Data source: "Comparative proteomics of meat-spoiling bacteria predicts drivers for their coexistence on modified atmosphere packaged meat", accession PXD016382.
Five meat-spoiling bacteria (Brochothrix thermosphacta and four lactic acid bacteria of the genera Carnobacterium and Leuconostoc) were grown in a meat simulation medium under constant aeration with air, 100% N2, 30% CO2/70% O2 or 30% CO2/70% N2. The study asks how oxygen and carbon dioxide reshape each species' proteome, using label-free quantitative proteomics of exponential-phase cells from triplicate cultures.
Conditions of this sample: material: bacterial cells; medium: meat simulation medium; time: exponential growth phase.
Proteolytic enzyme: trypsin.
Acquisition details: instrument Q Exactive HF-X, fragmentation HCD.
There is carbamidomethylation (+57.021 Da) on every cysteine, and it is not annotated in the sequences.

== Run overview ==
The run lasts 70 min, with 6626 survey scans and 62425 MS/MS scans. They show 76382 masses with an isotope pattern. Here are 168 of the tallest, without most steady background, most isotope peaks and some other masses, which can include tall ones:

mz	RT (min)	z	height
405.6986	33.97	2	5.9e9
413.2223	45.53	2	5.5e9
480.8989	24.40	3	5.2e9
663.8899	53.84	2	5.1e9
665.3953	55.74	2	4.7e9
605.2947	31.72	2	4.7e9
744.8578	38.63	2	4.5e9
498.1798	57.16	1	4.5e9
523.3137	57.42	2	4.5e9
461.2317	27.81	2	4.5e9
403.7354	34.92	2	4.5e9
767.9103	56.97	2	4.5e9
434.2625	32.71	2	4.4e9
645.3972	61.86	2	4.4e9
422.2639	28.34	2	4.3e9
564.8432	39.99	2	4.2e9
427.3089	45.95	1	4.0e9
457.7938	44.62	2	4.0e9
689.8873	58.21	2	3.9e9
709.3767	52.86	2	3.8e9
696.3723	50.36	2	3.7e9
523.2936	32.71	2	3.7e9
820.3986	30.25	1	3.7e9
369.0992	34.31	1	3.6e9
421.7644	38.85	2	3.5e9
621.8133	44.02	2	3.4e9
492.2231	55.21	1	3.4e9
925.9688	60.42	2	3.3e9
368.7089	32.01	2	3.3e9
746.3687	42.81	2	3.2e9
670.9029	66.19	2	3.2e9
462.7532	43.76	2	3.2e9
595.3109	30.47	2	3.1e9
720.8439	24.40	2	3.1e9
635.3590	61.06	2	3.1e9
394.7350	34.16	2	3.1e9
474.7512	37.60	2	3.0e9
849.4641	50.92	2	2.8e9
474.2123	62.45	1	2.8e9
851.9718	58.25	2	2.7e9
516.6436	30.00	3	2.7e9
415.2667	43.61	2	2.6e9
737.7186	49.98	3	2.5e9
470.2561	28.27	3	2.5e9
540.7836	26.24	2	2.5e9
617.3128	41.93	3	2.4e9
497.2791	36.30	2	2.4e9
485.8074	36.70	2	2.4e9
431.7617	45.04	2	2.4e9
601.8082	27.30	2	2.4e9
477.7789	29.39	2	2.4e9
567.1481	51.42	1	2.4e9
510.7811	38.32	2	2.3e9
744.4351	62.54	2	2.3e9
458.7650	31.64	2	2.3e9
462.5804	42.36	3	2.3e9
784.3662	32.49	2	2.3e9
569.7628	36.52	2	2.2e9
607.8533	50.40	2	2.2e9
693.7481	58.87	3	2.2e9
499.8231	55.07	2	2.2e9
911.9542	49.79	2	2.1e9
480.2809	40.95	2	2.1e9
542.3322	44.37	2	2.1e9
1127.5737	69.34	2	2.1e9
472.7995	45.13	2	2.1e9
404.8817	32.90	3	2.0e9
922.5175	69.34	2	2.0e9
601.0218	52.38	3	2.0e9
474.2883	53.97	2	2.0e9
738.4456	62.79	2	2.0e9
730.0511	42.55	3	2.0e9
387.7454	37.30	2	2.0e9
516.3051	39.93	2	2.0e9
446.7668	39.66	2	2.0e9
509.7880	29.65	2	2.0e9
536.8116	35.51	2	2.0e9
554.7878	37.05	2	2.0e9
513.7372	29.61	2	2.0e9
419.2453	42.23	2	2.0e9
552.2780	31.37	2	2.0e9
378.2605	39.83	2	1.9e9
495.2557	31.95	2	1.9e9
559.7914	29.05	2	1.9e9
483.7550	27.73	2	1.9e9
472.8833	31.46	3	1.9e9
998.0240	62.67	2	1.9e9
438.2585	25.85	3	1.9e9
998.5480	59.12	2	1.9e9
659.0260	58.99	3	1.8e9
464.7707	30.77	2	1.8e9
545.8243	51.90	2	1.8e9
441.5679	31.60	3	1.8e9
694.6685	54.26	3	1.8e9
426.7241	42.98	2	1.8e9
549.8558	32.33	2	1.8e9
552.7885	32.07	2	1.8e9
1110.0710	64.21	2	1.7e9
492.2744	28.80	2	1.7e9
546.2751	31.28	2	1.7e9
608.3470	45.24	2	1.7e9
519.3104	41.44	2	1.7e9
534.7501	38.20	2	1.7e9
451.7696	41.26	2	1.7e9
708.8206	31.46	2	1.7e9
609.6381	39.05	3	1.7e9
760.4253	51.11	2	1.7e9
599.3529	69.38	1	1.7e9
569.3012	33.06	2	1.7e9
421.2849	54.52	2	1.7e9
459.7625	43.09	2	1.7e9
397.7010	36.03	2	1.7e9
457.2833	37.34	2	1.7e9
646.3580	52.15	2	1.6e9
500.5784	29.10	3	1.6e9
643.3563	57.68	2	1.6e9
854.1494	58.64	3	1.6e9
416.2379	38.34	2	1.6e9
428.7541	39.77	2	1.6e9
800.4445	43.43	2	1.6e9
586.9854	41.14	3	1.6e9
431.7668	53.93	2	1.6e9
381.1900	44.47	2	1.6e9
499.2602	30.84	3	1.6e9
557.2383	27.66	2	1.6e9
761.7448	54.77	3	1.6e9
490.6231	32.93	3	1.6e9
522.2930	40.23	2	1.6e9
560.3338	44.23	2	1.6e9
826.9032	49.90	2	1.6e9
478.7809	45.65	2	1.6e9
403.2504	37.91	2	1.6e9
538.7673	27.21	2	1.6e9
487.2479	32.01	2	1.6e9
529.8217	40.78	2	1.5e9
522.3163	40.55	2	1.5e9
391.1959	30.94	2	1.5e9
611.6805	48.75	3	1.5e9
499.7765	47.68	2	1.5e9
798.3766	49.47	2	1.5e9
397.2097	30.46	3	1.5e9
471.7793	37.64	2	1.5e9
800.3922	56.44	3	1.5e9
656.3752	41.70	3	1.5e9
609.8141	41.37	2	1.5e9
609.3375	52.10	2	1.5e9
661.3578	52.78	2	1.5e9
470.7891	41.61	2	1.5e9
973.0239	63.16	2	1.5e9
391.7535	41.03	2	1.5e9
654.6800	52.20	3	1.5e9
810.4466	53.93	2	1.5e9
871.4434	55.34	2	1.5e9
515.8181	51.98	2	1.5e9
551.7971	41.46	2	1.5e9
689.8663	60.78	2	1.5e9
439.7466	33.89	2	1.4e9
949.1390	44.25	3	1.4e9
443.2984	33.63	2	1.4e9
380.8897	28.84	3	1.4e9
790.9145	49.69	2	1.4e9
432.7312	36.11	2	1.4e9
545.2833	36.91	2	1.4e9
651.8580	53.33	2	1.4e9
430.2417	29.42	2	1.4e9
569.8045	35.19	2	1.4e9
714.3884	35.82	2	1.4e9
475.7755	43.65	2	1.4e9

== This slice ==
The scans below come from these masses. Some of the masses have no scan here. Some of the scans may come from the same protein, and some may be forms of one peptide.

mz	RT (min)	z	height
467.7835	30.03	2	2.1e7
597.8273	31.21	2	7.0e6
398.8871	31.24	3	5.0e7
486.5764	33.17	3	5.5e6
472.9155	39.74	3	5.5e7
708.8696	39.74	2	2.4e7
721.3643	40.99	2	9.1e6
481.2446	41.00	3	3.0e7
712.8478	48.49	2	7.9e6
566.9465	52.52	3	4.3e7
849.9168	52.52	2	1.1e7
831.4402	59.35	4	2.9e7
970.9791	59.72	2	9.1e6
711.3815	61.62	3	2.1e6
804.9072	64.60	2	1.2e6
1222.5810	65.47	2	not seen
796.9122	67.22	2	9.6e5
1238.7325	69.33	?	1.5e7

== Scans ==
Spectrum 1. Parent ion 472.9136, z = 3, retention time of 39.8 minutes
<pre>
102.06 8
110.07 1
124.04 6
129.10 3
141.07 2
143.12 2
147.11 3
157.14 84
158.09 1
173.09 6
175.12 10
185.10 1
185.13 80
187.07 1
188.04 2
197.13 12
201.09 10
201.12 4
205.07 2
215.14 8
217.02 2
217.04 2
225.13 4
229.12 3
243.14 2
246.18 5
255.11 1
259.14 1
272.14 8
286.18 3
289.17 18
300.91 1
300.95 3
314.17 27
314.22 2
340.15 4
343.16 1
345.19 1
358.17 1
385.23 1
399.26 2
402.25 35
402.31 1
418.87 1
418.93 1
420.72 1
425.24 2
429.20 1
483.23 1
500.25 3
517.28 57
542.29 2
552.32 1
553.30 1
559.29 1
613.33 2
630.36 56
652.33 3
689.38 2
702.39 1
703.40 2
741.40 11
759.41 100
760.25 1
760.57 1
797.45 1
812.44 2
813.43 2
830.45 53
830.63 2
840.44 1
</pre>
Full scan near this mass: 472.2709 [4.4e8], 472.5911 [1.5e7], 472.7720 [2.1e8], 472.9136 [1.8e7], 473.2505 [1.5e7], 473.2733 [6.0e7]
Peak identities: y1 = 175.12, y4 = 552.32, y5 = 689.38, y5^2 = 345.19, y9^2 = 559.29, y11^2 = 652.33, b4 = 429.20, y1-17 = 158.09, a2 = 143.12, Imm-E = 102.06, Imm-H = 110.07
Top candidate: LGEEEAVHTLYR
Confidence in the match: high
Probable second peptide in the scan: LAEIDINR, 2+, precursor 472.27. Ions: b2 = 185.13, y2 = 289.17, b3 = 314.17, y3 = 402.25, y4 = 517.28, b5 = 542.29, y5 = 630.36, y6 = 759.41, y7 = 830.45

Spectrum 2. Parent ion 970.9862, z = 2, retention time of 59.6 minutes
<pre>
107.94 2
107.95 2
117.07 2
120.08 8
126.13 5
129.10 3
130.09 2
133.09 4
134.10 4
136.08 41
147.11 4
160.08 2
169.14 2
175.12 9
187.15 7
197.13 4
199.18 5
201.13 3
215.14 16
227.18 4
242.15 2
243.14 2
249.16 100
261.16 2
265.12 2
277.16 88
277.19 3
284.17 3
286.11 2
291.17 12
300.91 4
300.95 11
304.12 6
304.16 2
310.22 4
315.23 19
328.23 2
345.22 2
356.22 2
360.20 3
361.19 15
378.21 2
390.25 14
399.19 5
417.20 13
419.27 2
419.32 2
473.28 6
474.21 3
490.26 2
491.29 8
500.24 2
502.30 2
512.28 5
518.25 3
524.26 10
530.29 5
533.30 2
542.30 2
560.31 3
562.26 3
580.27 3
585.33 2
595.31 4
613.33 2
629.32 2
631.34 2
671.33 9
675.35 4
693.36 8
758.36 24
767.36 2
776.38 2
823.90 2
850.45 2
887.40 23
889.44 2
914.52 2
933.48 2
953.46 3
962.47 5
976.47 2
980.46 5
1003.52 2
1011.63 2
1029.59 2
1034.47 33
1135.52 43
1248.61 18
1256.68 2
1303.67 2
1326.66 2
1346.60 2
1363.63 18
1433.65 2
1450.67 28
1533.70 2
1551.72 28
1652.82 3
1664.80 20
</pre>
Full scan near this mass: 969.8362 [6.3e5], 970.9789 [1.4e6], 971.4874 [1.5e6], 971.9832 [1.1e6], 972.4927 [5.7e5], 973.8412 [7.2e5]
Peak identities: y1 = 175.12, y2 = 304.16, y3 = 361.19, y4 = 524.26, y5 = 671.33, y6 = 758.36, y7 = 887.40, y8 = 1034.47, y9 = 1135.52, y10 = 1248.61, y11 = 1363.63, y12 = 1450.67, y13 = 1551.72, y14 = 1664.80, b2 = 277.16, b3 = 390.25, b4 = 491.29, b6 = 693.36, y11-17 = 1346.60, y12-17 = 1433.65, y13-18 = 1533.70, y14-18^2 = 823.90, b4-18 = 473.28, b5-18 = 560.31, b6-18 = 675.35, a2 = 249.16, precursor-17^2 = 962.47, int(LT-28) = 187.15, int(LT-18) = 197.13, int(IL-28) = 199.18, int(LT) = 215.14, int(IL) = 227.18, int(TSD-18) = 286.11, int(TSD) = 304.12, int(ILT-18) = 310.22, int(ILT) = 328.23, int(LTSD) = 417.20, Imm-F = 120.08, Imm-Y = 136.08
Top candidate: YILTSDLTFESFYGER
Confidence in the match: high

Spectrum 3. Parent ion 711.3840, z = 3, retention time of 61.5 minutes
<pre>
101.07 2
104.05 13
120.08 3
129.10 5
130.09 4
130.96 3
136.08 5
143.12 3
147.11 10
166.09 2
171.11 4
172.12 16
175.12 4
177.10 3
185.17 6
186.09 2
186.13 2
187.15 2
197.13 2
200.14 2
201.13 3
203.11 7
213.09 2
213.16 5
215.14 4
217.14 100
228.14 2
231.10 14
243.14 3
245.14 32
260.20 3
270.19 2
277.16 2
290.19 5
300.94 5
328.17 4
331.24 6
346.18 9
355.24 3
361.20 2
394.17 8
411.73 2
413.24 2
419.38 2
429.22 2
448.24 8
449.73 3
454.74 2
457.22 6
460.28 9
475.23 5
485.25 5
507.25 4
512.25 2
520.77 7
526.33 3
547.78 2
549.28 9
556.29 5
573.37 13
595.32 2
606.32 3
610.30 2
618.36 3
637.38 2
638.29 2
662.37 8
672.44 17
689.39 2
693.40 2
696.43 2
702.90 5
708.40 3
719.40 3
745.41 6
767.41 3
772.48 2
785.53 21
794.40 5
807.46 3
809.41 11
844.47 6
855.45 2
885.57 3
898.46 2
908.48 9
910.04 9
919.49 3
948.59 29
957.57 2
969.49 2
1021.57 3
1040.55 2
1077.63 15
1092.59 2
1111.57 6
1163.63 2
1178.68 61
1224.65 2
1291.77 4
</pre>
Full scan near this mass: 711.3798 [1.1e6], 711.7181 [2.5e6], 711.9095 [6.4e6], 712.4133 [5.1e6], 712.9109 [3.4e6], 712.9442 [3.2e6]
Peak identities: y1 = 175.12, y2 = 361.20, y3 = 448.24, y4 = 549.28, y5 = 662.37, y6 = 809.41, y7 = 908.48, y7^2 = 454.74, y8 = 1021.57, y9 = 1092.59, b3 = 186.09, b8 = 767.41, b9 = 898.46, b9^2 = 449.73, b10 = 969.49, b10^2 = 485.25, b11^2 = 520.77, b12 = 1111.57, b12^2 = 556.29, b13 = 1224.65, y6-64 = 745.41, y7-64 = 844.47, y8-64 = 957.57, b11-17^2 = 512.25, b12-17^2 = 547.78, Imm-M = 104.05
Top candidate: GGAPLKENMAAALVM[Oxidation]LTSWR
Confidence in the match: very high
Probable second peptide in the scan: MITEYLVLEAIK, 2+, precursor 711.91. Ions: y1 = 147.11, b2 = 245.14, y2 = 260.20, y3 = 331.24, b3 = 346.18, y4 = 460.28, b4 = 475.23, y5 = 573.37, b5 = 638.29, y6 = 672.44, y7 = 785.53, y8 = 948.59, y9 = 1077.63, y10 = 1178.68, y11 = 1291.77

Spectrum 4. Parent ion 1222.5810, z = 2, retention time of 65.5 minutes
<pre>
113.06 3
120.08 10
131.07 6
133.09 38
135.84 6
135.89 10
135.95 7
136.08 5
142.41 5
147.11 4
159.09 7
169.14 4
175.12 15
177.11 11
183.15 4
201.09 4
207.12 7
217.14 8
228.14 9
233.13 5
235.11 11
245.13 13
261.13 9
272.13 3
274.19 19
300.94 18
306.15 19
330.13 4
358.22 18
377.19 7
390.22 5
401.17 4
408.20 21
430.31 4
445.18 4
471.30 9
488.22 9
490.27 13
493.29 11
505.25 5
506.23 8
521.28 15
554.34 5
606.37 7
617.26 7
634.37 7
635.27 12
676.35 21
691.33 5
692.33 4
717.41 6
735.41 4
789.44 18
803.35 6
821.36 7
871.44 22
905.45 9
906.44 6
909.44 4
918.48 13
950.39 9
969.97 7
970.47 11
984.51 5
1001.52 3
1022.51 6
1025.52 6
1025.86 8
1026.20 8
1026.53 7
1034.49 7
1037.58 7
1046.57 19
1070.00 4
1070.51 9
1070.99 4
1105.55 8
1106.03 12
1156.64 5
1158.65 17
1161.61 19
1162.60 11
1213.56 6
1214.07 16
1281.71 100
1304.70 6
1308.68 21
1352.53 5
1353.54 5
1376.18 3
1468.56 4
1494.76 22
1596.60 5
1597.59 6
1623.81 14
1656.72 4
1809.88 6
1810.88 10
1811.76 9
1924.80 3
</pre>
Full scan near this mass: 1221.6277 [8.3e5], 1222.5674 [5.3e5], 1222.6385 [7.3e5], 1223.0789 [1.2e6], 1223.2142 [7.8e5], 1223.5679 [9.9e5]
Peak identities: y1 = 175.12, y2 = 274.19, y4 = 490.27, y5 = 676.35, y6 = 789.44, y7 = 918.48, y8 = 1046.57, y9 = 1161.61, y10 = 1308.68, y11 = 1494.76, y12 = 1623.81, y13 = 1809.88, y13^2 = 905.45, y14^2 = 969.97, y15^2 = 1034.49, y16^2 = 1070.00, b2 = 235.11, b3 = 306.15, b4 = 377.19, b5 = 506.23, b6 = 635.27, b7 = 821.36, b5-18 = 488.22, b6-18 = 617.26, b7-18 = 803.35, a2 = 207.12, precursor-18^2 = 1213.56, precursor-17^2 = 1214.07, int(AAE) = 272.13, int(AEE) = 330.13, int(AAEE) = 401.17, Imm-F = 120.08, Imm-W = 159.09, y14^2 isotope = 970.47, y16^2 isotope = 1070.51, y13 isotope = 1810.88
Top candidate: SFAAEEWEWFDKEIWSEVR
Confidence in the match: very high
Probable second peptide in the scan: YPFIITIEDGMDENDWDGWK, 2+, precursor 1222.56. Ions: y1 = 147.11, b2 = 261.13, y3 = 390.22, b3 = 408.20, y4 = 505.25, b4 = 521.28, b5 = 634.37, y5 = 691.33, b6 = 735.41, y11 = 1352.53, y13 = 1596.60

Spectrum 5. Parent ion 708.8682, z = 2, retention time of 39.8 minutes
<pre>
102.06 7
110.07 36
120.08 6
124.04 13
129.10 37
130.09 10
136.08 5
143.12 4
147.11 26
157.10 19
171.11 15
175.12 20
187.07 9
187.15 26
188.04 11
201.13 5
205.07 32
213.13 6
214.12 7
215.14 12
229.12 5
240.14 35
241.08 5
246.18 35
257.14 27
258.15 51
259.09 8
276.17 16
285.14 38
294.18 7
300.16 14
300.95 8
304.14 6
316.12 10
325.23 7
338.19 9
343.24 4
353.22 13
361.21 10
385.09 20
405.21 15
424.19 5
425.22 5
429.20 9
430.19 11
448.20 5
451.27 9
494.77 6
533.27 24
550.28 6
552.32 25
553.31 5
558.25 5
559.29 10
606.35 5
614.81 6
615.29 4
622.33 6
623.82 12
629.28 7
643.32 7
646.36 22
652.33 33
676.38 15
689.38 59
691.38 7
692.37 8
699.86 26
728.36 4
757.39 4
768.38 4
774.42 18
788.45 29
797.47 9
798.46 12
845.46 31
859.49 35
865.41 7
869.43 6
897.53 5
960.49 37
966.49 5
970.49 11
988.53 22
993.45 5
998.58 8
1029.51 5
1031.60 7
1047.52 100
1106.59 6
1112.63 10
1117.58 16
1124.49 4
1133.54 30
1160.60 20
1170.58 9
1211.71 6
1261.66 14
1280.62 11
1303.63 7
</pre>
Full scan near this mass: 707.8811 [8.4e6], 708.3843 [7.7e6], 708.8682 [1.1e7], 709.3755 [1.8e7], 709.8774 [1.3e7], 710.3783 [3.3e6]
Same neutral mass as scan 1, in a different charge state and at about the same time. Shared peaks include that scan's b4, y1, y4, y5, y9^2 and y11^2.
Peak identities: y1 = 175.12, y2 = 338.19, y3 = 451.27, y4 = 552.32, y5 = 689.38, y6 = 788.45, y7 = 859.49, y8 = 988.53, y8^2 = 494.77, y9 = 1117.58, y9^2 = 559.29, y10^2 = 623.82, y11^2 = 652.33, b2 = 171.11, b3 = 300.16, b4 = 429.20, b5 = 558.25, b7 = 728.36, y9-18^2 = 550.28, y10-18^2 = 614.81, y11-18^2 = 643.32, a2 = 143.12, precursor-18^2 = 699.86, int(GEE) = 316.12, Imm-E = 102.06, Imm-H = 110.07, Imm-Y = 136.08
Top candidate: LGEEEAVHTLYR
Confidence in the match: very high
Probable second peptide in the scan: GVTLSDAQIQETR, 2+, precursor 709.38. Ions: b2 = 157.10, b3 = 258.15, y2 = 276.17, y3 = 405.21, y4 = 533.27, y5 = 646.36, y6 = 774.42, y7 = 845.46, y8 = 960.49, y9 = 1047.52, y10 = 1160.60, y11 = 1261.66

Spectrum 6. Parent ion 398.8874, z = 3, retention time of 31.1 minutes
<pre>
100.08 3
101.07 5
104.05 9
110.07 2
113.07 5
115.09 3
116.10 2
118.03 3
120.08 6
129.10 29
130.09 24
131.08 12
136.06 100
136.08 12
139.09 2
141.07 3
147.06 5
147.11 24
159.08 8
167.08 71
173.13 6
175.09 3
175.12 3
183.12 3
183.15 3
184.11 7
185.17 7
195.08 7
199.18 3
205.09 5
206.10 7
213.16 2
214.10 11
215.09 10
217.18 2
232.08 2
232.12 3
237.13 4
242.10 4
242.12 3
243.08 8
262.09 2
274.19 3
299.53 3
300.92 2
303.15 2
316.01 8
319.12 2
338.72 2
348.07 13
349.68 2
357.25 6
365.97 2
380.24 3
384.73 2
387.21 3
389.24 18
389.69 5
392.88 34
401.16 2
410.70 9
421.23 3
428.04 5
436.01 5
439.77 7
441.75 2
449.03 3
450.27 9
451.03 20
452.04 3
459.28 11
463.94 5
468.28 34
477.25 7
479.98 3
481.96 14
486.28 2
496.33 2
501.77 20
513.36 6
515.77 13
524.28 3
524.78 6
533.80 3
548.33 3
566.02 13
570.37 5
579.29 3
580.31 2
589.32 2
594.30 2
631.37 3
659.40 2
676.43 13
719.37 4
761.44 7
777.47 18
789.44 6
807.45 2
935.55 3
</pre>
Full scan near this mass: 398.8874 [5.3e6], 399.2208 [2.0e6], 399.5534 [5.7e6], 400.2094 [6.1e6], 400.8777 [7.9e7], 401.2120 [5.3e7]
Peak identities: y1 = 147.11, y3 = 357.25, y4 = 513.36, y5 = 676.43, y5^2 = 338.72, y6 = 777.47, y6^2 = 389.24, y7^2 = 439.77, y8 = 935.55, y8^2 = 468.28, y9^2 = 533.80, b9^2 = 524.78, y1-18 = 129.10, y1-17 = 130.09, y4-17 = 496.33, y5-17 = 659.40, y6-18^2 = 380.24, b2-18 = 242.10, b2-17 = 243.08, b4-17 = 401.16, b7-18^2 = 410.70, b9-18^2 = 515.77, a1 = 101.07, a2 = 232.12, precursor-18^3 = 392.88, int(TYR) = 421.23, Imm-M = 104.05, Imm-Y = 136.08
Top candidate: QMGTTYRPLK
Confidence in the match: very high

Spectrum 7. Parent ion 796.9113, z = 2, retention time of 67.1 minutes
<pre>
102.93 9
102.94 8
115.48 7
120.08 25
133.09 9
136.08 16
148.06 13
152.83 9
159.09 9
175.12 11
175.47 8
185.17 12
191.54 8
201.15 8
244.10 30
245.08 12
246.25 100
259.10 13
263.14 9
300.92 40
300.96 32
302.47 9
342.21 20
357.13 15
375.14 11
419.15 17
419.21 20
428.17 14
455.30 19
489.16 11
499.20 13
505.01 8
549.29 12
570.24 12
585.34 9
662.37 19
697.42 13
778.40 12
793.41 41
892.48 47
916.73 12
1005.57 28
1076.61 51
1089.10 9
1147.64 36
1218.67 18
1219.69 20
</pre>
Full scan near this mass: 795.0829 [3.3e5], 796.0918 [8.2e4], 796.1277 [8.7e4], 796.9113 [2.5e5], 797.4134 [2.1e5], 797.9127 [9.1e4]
Compared with scan 3, this peptide measures about 539.32 Da lighter. The peaks in common include scan 3's y1, y4 and y5.
Peak identities: y1 = 175.12, y4 = 549.29, y5 = 662.37, y6 = 793.41, y7 = 892.48, y8 = 1005.57, y9 = 1076.61, y10 = 1147.64, y11 = 1218.67, b2 = 244.10, b3 = 375.14, b3-18 = 357.13, b4-18 = 428.17, b5-18 = 499.20, b6-18 = 570.24, Imm-W = 159.09
Top candidate: ENMAAALVMLTSWR
Confidence in the match: very high

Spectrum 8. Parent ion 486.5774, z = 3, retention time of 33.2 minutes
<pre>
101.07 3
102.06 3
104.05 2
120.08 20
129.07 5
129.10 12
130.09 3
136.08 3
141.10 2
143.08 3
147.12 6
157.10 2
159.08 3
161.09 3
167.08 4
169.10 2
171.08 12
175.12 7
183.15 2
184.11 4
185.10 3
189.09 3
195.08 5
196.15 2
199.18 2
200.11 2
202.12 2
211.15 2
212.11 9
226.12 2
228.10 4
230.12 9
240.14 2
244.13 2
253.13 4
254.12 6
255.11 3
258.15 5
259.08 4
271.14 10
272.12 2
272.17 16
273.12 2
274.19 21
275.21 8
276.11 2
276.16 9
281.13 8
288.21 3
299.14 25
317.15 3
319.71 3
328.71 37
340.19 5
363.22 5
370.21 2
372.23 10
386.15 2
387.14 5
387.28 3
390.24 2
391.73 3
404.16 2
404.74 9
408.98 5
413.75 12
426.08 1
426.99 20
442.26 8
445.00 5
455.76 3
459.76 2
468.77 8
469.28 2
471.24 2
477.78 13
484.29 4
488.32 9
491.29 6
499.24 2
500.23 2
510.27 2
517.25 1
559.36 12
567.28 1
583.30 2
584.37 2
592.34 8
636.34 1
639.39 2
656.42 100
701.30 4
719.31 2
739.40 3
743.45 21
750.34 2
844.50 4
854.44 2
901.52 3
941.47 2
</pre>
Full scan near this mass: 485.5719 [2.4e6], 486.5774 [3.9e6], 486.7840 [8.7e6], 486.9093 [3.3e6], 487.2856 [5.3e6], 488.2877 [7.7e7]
Peak identities: y1 = 147.12, y2 = 275.21, y3 = 390.24, y4 = 491.29, y5 = 592.34, y6 = 739.40, y6^2 = 370.21, y7 = 854.44, y8 = 941.47, y8^2 = 471.24, b2 = 276.11, b3 = 404.16, b4 = 517.25, b6 = 719.31, y1-18 = 129.10, y1-17 = 130.09, y3-18 = 372.23, y10-17^2 = 583.30, b2-64 = 212.11, b2-17 = 259.08, b3-18 = 386.15, b3-17 = 387.14, b4-18 = 499.24, b4-17 = 500.23, b6-18 = 701.30, a1 = 101.07, Imm-M = 104.05, Imm-F = 120.08
Top candidate: QM[Oxidation]QLSDFTTDKK
Confidence in the match: very high
Probable second peptide in the scan: AGTSPATVIR, 2+, precursor 486.78. Ions: b2 = 129.07, y1 = 175.12, b3 = 230.12, y2 = 288.21, b4 = 317.15, y3 = 387.28, y4 = 488.32, y5 = 559.36, y6 = 656.42, y7 = 743.45, y8 = 844.50, y9 = 901.52

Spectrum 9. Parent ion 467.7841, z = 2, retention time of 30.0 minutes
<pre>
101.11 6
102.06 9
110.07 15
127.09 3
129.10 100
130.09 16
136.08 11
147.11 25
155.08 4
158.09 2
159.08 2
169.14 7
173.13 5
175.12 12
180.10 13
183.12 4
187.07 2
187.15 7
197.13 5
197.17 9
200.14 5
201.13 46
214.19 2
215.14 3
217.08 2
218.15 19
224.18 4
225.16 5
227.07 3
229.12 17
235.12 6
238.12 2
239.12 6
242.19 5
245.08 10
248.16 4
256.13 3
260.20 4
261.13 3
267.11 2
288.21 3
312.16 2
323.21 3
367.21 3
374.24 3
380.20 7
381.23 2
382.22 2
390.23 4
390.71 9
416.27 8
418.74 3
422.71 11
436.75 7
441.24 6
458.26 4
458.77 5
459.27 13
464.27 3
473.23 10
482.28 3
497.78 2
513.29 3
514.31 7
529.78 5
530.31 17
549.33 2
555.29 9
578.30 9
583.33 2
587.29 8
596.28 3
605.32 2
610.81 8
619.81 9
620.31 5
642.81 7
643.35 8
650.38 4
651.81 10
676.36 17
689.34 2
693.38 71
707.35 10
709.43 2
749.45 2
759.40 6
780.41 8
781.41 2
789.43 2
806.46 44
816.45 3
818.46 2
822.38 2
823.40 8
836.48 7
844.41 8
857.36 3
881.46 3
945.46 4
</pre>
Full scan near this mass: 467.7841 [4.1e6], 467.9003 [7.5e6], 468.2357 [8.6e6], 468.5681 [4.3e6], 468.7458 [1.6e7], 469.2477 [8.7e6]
Peak identities: y1 = 175.12, y2 = 288.21, y4 = 416.27, y5 = 530.31, y6 = 693.38, y7 = 806.46, b2 = 242.19, y1-17 = 158.09, y5-17 = 513.29, y7-17 = 789.43, b2-18 = 224.18, b2-17 = 225.16, a1 = 101.11, a2 = 214.19, precursor-17^2 = 459.27, Imm-Y = 136.08
Top candidate: KLYNGALR
Confidence in the match: very high
Probable second peptide in the scan: VEDLTHEGM[Oxidation]GVAK, 3+, precursor 467.90. Ions: y1 = 147.11, y2 = 218.15, b2 = 229.12, y4 = 374.24, y6 = 578.30, y7 = 707.35, y8 = 844.41, y9 = 945.46

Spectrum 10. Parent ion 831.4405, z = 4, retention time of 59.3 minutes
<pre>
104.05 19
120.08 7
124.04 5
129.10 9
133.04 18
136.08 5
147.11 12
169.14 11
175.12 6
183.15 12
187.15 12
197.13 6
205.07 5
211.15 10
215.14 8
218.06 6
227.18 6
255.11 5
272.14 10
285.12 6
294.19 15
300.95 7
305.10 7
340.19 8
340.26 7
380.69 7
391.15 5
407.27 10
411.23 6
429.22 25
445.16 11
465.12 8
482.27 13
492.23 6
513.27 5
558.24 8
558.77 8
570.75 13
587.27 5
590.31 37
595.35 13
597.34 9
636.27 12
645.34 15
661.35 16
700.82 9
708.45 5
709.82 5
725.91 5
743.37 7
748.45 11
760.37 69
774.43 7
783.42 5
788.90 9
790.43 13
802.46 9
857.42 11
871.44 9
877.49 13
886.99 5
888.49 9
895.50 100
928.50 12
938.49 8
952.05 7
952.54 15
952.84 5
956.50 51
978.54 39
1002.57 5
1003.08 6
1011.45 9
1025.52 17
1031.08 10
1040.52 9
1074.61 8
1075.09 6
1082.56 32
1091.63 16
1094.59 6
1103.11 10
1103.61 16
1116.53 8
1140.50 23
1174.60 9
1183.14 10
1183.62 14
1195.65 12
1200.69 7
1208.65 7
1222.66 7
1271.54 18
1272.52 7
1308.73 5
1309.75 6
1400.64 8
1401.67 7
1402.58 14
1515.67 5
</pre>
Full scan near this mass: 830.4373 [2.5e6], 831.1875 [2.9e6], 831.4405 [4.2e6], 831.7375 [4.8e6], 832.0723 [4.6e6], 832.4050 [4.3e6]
Peak identities: y1 = 175.12, y5 = 590.31, y6 = 661.35, y7 = 774.43, y8 = 888.49, y9^2 = 513.27, y10 = 1082.56, y11 = 1195.65, y12 = 1308.73, y14^2 = 725.91, y15^2 = 790.43, y17^2 = 895.50, y17^3 = 597.34, y18^2 = 952.05, y19^2 = 1002.57, y20^2 = 1031.08, y21^2 = 1074.61, y22^2 = 1103.11, y23^2 = 1183.14, b2 = 272.14, b4 = 482.27, b5 = 645.34, b6 = 760.37, b6^2 = 380.69, b7 = 857.42, b7^2 = 429.22, b8 = 956.50, b9 = 1116.53, b9^2 = 558.77, b10^2 = 587.27, b13^2 = 709.82, b16^2 = 871.44, y17-17^2 = 886.99, y22-17^2 = 1094.59, y23-17^2 = 1174.60, b2-17 = 255.11, b8-18 = 938.49, b13-18 = 1400.64, b13-18^2 = 700.82, a8 = 928.50, int(PV-28) = 169.14, int(PL-28) = 183.15, int(TI-28) = 187.15, int(PV) = 197.13, int(PL) = 211.15, int(TI) = 215.14, int(CG) = 218.06, int(LI) = 227.18, int(CGS) = 305.10, int(PIE) = 340.19, int(PIEA) = 411.23, int(PVCGSG) = 558.24, int(PIEAAL) = 595.35, Imm-F = 120.08, Imm-C(cam) = 133.04, Imm-Y = 136.08, y22^2 isotope = 1103.61
Top candidate: DRPLYDPVCGSGTIPIEAALIGHNIAPGFNR via the M+2 peak
Confidence in the match: very high

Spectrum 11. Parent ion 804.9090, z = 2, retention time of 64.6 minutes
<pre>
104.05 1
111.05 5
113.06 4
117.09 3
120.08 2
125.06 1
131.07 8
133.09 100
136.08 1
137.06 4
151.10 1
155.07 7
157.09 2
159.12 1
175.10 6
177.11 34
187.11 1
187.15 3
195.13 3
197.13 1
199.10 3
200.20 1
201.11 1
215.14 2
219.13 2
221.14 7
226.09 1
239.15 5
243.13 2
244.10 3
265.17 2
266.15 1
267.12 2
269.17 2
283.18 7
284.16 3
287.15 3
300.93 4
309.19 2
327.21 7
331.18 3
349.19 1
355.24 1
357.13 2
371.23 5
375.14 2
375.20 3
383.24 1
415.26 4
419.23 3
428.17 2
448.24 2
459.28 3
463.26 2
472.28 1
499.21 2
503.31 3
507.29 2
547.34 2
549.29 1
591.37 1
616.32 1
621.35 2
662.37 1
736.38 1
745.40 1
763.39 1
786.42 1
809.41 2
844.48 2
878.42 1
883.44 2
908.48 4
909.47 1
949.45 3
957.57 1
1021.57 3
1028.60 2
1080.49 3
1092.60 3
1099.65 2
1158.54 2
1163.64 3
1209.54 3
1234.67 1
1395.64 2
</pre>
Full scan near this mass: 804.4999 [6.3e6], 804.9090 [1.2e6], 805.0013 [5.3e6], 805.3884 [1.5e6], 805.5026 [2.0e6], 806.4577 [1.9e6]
Against scan 7, this peptide measures about 16.00 Da heavier. The peaks in common include that scan's b2, b3, y4 and y5. Shifted by that mass: scan 7's y6 to 809.41, y7 to 908.48, y8 to 1021.57, y9 to 1092.60, y10 to 1163.64.
Peak identities: y3 = 448.24, y4 = 549.29, y5 = 662.37, y6 = 809.41, y7 = 908.48, y8 = 1021.57, y9 = 1092.60, y10 = 1163.64, y11 = 1234.67, b2 = 244.10, b3 = 375.14, y7-64 = 844.48, y8-64 = 957.57, y9-64 = 1028.60, y10-64 = 1099.65, b2-18 = 226.09, b3-18 = 357.13, b4-18 = 428.17, b5-18 = 499.21, b9-64 = 883.44, Imm-M = 104.05
Top candidate: ENMAAALVM[Oxidation]LTSWR
Confidence in the match: high

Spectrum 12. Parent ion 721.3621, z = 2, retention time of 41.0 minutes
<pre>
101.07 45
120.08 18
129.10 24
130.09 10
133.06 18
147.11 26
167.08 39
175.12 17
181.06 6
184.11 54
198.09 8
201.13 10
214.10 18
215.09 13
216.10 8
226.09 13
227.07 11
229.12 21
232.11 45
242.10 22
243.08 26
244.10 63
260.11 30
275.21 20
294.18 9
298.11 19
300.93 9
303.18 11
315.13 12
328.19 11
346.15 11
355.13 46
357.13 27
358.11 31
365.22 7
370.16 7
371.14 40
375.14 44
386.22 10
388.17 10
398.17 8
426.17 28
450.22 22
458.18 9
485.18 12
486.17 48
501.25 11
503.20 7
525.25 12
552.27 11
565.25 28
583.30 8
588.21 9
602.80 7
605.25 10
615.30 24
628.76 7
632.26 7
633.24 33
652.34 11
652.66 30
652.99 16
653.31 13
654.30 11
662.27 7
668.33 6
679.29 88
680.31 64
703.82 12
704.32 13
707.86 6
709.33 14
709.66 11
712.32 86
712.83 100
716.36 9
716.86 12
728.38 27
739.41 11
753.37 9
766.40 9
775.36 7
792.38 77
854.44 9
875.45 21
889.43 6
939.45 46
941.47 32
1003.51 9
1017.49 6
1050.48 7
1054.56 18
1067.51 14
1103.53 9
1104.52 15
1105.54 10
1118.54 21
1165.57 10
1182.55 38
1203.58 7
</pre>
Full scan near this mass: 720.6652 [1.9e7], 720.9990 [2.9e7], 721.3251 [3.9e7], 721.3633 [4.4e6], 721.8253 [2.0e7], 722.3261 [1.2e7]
Relative to scan 8, the neutral mass is about 16.00 Da lighter. The peaks in common include that scan's y1, y2, y6, y7 and y8. Shifted by that mass: that scan's b2 to 260.11, b3 to 388.17.
Peak identities: y1 = 147.11, y2 = 275.21, y6 = 739.41, y7 = 854.44, y8 = 941.47, y9 = 1054.56, b2 = 260.11, b3 = 388.17, y1-18 = 129.10, y1-17 = 130.09, y10-17^2 = 583.30, b2-18 = 242.10, b2-17 = 243.08, b3-18 = 370.16, b3-17 = 371.14, a1 = 101.07, a2 = 232.11, Imm-F = 120.08
Top candidate: QMQLSDFTTDKK
Confidence in the match: very high
Probable second peptide in the scan: QMDQFLNDM[Oxidation]QR, 2+, precursor 721.32. Ions: y1 = 175.12, y2 = 303.18, b3 = 375.14, y3 = 450.22, b4 = 503.20, y4 = 565.25, y5 = 679.29, y6 = 792.38, y7 = 939.45, y8 = 1067.51

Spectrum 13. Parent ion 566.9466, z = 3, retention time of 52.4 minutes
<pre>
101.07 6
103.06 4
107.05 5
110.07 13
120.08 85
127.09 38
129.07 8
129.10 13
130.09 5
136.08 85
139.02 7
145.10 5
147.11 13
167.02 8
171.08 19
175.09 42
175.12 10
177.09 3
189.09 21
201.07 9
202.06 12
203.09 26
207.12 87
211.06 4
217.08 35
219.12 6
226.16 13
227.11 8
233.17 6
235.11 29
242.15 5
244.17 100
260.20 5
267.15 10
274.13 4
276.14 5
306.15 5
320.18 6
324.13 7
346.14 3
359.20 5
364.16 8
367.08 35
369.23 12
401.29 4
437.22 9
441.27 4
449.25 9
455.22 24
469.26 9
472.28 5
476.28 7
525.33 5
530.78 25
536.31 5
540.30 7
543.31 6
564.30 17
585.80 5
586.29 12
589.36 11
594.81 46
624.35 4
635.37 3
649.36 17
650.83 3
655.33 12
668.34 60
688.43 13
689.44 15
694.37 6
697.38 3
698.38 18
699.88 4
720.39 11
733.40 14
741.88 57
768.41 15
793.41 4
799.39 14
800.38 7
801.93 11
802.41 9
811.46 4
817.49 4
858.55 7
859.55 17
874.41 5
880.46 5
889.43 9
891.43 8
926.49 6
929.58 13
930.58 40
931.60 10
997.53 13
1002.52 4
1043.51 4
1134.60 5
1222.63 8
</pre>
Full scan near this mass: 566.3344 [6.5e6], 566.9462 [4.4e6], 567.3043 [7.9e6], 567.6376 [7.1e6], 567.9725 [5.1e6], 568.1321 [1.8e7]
Peak identities: y1 = 175.12, y3 = 369.23, y4 = 525.33, y7^2 = 449.25, y8^2 = 530.78, y9^2 = 594.81, y10^2 = 668.34, y11^2 = 741.88, y12^2 = 799.39, b2 = 217.08, b3 = 364.16, y6-17 = 694.37, y7-17 = 880.46, y8-17 = 1043.51, y9-18^2 = 585.80, y9-17^2 = 586.29, b3-18 = 346.14, a2 = 189.09, Imm-Q = 101.07, Imm-F = 120.08, Imm-Y = 136.08
Top candidate: TDFFQYWGERPPR
Confidence in the match: very high
Probable second peptide in the scan: AMAGLVISEIK, 2+, precursor 566.33. Ions: y1 = 147.11, b2 = 203.09, y2 = 260.20, b3 = 274.13, y4 = 476.28, y5 = 589.36, y6 = 688.43, y8 = 858.55, y9 = 929.58

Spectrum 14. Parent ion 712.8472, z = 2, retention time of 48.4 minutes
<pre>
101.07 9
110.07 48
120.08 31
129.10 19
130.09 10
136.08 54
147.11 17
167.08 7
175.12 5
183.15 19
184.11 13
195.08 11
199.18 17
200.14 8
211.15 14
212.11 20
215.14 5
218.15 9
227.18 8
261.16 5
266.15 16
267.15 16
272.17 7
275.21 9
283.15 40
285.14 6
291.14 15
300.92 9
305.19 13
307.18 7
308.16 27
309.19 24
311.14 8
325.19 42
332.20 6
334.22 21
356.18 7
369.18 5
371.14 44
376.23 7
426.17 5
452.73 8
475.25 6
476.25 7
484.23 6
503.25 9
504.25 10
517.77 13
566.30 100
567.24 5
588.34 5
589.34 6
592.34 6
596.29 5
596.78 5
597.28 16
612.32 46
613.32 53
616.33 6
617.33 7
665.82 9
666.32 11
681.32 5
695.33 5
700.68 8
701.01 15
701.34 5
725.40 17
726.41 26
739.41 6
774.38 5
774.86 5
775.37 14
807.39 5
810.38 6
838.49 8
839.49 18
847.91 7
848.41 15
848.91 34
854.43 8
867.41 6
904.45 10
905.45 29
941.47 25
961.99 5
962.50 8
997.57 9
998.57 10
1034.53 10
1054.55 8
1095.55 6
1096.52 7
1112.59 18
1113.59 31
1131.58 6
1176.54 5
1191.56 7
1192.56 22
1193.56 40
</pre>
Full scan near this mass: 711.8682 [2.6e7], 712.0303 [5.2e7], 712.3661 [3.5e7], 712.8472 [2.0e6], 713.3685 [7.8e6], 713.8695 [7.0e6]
Relative to scan 12, this peptide measures about 17.03 Da lighter. Recurring here: that scan's y1, y2, y6, y7, y8 and y9. Shifted by that mass: scan 12's b3 to 371.14.
Peak identities: y1 = 147.11, y2 = 275.21, y5 = 592.34, y6 = 739.41, y7 = 854.43, y8 = 941.47, y9 = 1054.55, b3 = 371.14, b4 = 484.23, y1-18 = 129.10, y1-17 = 130.09, Imm-Q = 101.07, Imm-F = 120.08
Top candidate: [Gln->pyro-Glu]-QMQLSDFTTDKK
Confidence in the match: high
Probable second peptide in the scan: FFPPYDASPVASK, 2+, precursor 713.37. Ions: y3 = 305.19, y6 = 588.34, y10 = 1034.53, y11 = 1131.58

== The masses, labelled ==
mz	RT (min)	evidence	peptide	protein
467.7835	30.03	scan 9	KLYNGALR	Class I SAM-dependent RNA methyltransferase (A0AAW9JYW0)
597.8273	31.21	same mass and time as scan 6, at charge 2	QMGTTYRPLK	Class I SAM-dependent RNA methyltransferase (A0AAW9JYW0)
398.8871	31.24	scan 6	QMGTTYRPLK	Class I SAM-dependent RNA methyltransferase (A0AAW9JYW0)
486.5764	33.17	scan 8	QM[Oxidation]QLSDFTTDKK	Class I SAM-dependent RNA methyltransferase (A0AAW9JYW0)
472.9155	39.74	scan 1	LGEEEAVHTLYR	Class I SAM-dependent RNA methyltransferase (A0AAW9JYW0)
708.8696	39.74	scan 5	LGEEEAVHTLYR	Class I SAM-dependent RNA methyltransferase (A0AAW9JYW0)
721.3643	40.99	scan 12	QMQLSDFTTDKK	Class I SAM-dependent RNA methyltransferase (A0AAW9JYW0)
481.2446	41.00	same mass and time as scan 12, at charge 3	QMQLSDFTTDKK	Class I SAM-dependent RNA methyltransferase (A0AAW9JYW0)
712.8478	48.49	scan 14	[Gln->pyro-Glu]-QMQLSDFTTDKK	Class I SAM-dependent RNA methyltransferase (A0AAW9JYW0)
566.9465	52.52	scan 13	TDFFQYWGERPPR	Class I SAM-dependent RNA methyltransferase (A0AAW9JYW0)
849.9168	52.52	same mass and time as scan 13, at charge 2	TDFFQYWGERPPR	Class I SAM-dependent RNA methyltransferase (A0AAW9JYW0)
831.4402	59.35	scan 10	DRPLYDPVCGSGTIPIEAALIGHNIAPGFNR via the M+2 peak	Class I SAM-dependent RNA methyltransferase (A0AAW9JYW0)
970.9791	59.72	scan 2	YILTSDLTFESFYGER	Class I SAM-dependent RNA methyltransferase (A0AAW9JYW0)
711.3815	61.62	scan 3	GGAPLKENMAAALVM[Oxidation]LTSWR	Class I SAM-dependent RNA methyltransferase (A0AAW9JYW0)
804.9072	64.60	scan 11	ENMAAALVM[Oxidation]LTSWR	Class I SAM-dependent RNA methyltransferase (A0AAW9JYW0)
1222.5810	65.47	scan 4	SFAAEEWEWFDKEIWSEVR	Class I SAM-dependent RNA methyltransferase (A0AAW9JYW0)
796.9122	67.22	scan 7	ENMAAALVMLTSWR	Class I SAM-dependent RNA methyltransferase (A0AAW9JYW0)
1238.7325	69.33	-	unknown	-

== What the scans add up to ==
- Scans 1, 2, 3, 4, 5, 6, 7, 8, 9, 10, 11, 12, 13 and 14: 10 peptides of Class I SAM-dependent RNA methyltransferase (RAK27_17705, A0AAW9JYW0). These scans cover residues 170-189, 191-240, 285-296, 310-331, 336-351 and 357-377 of its 384 residues.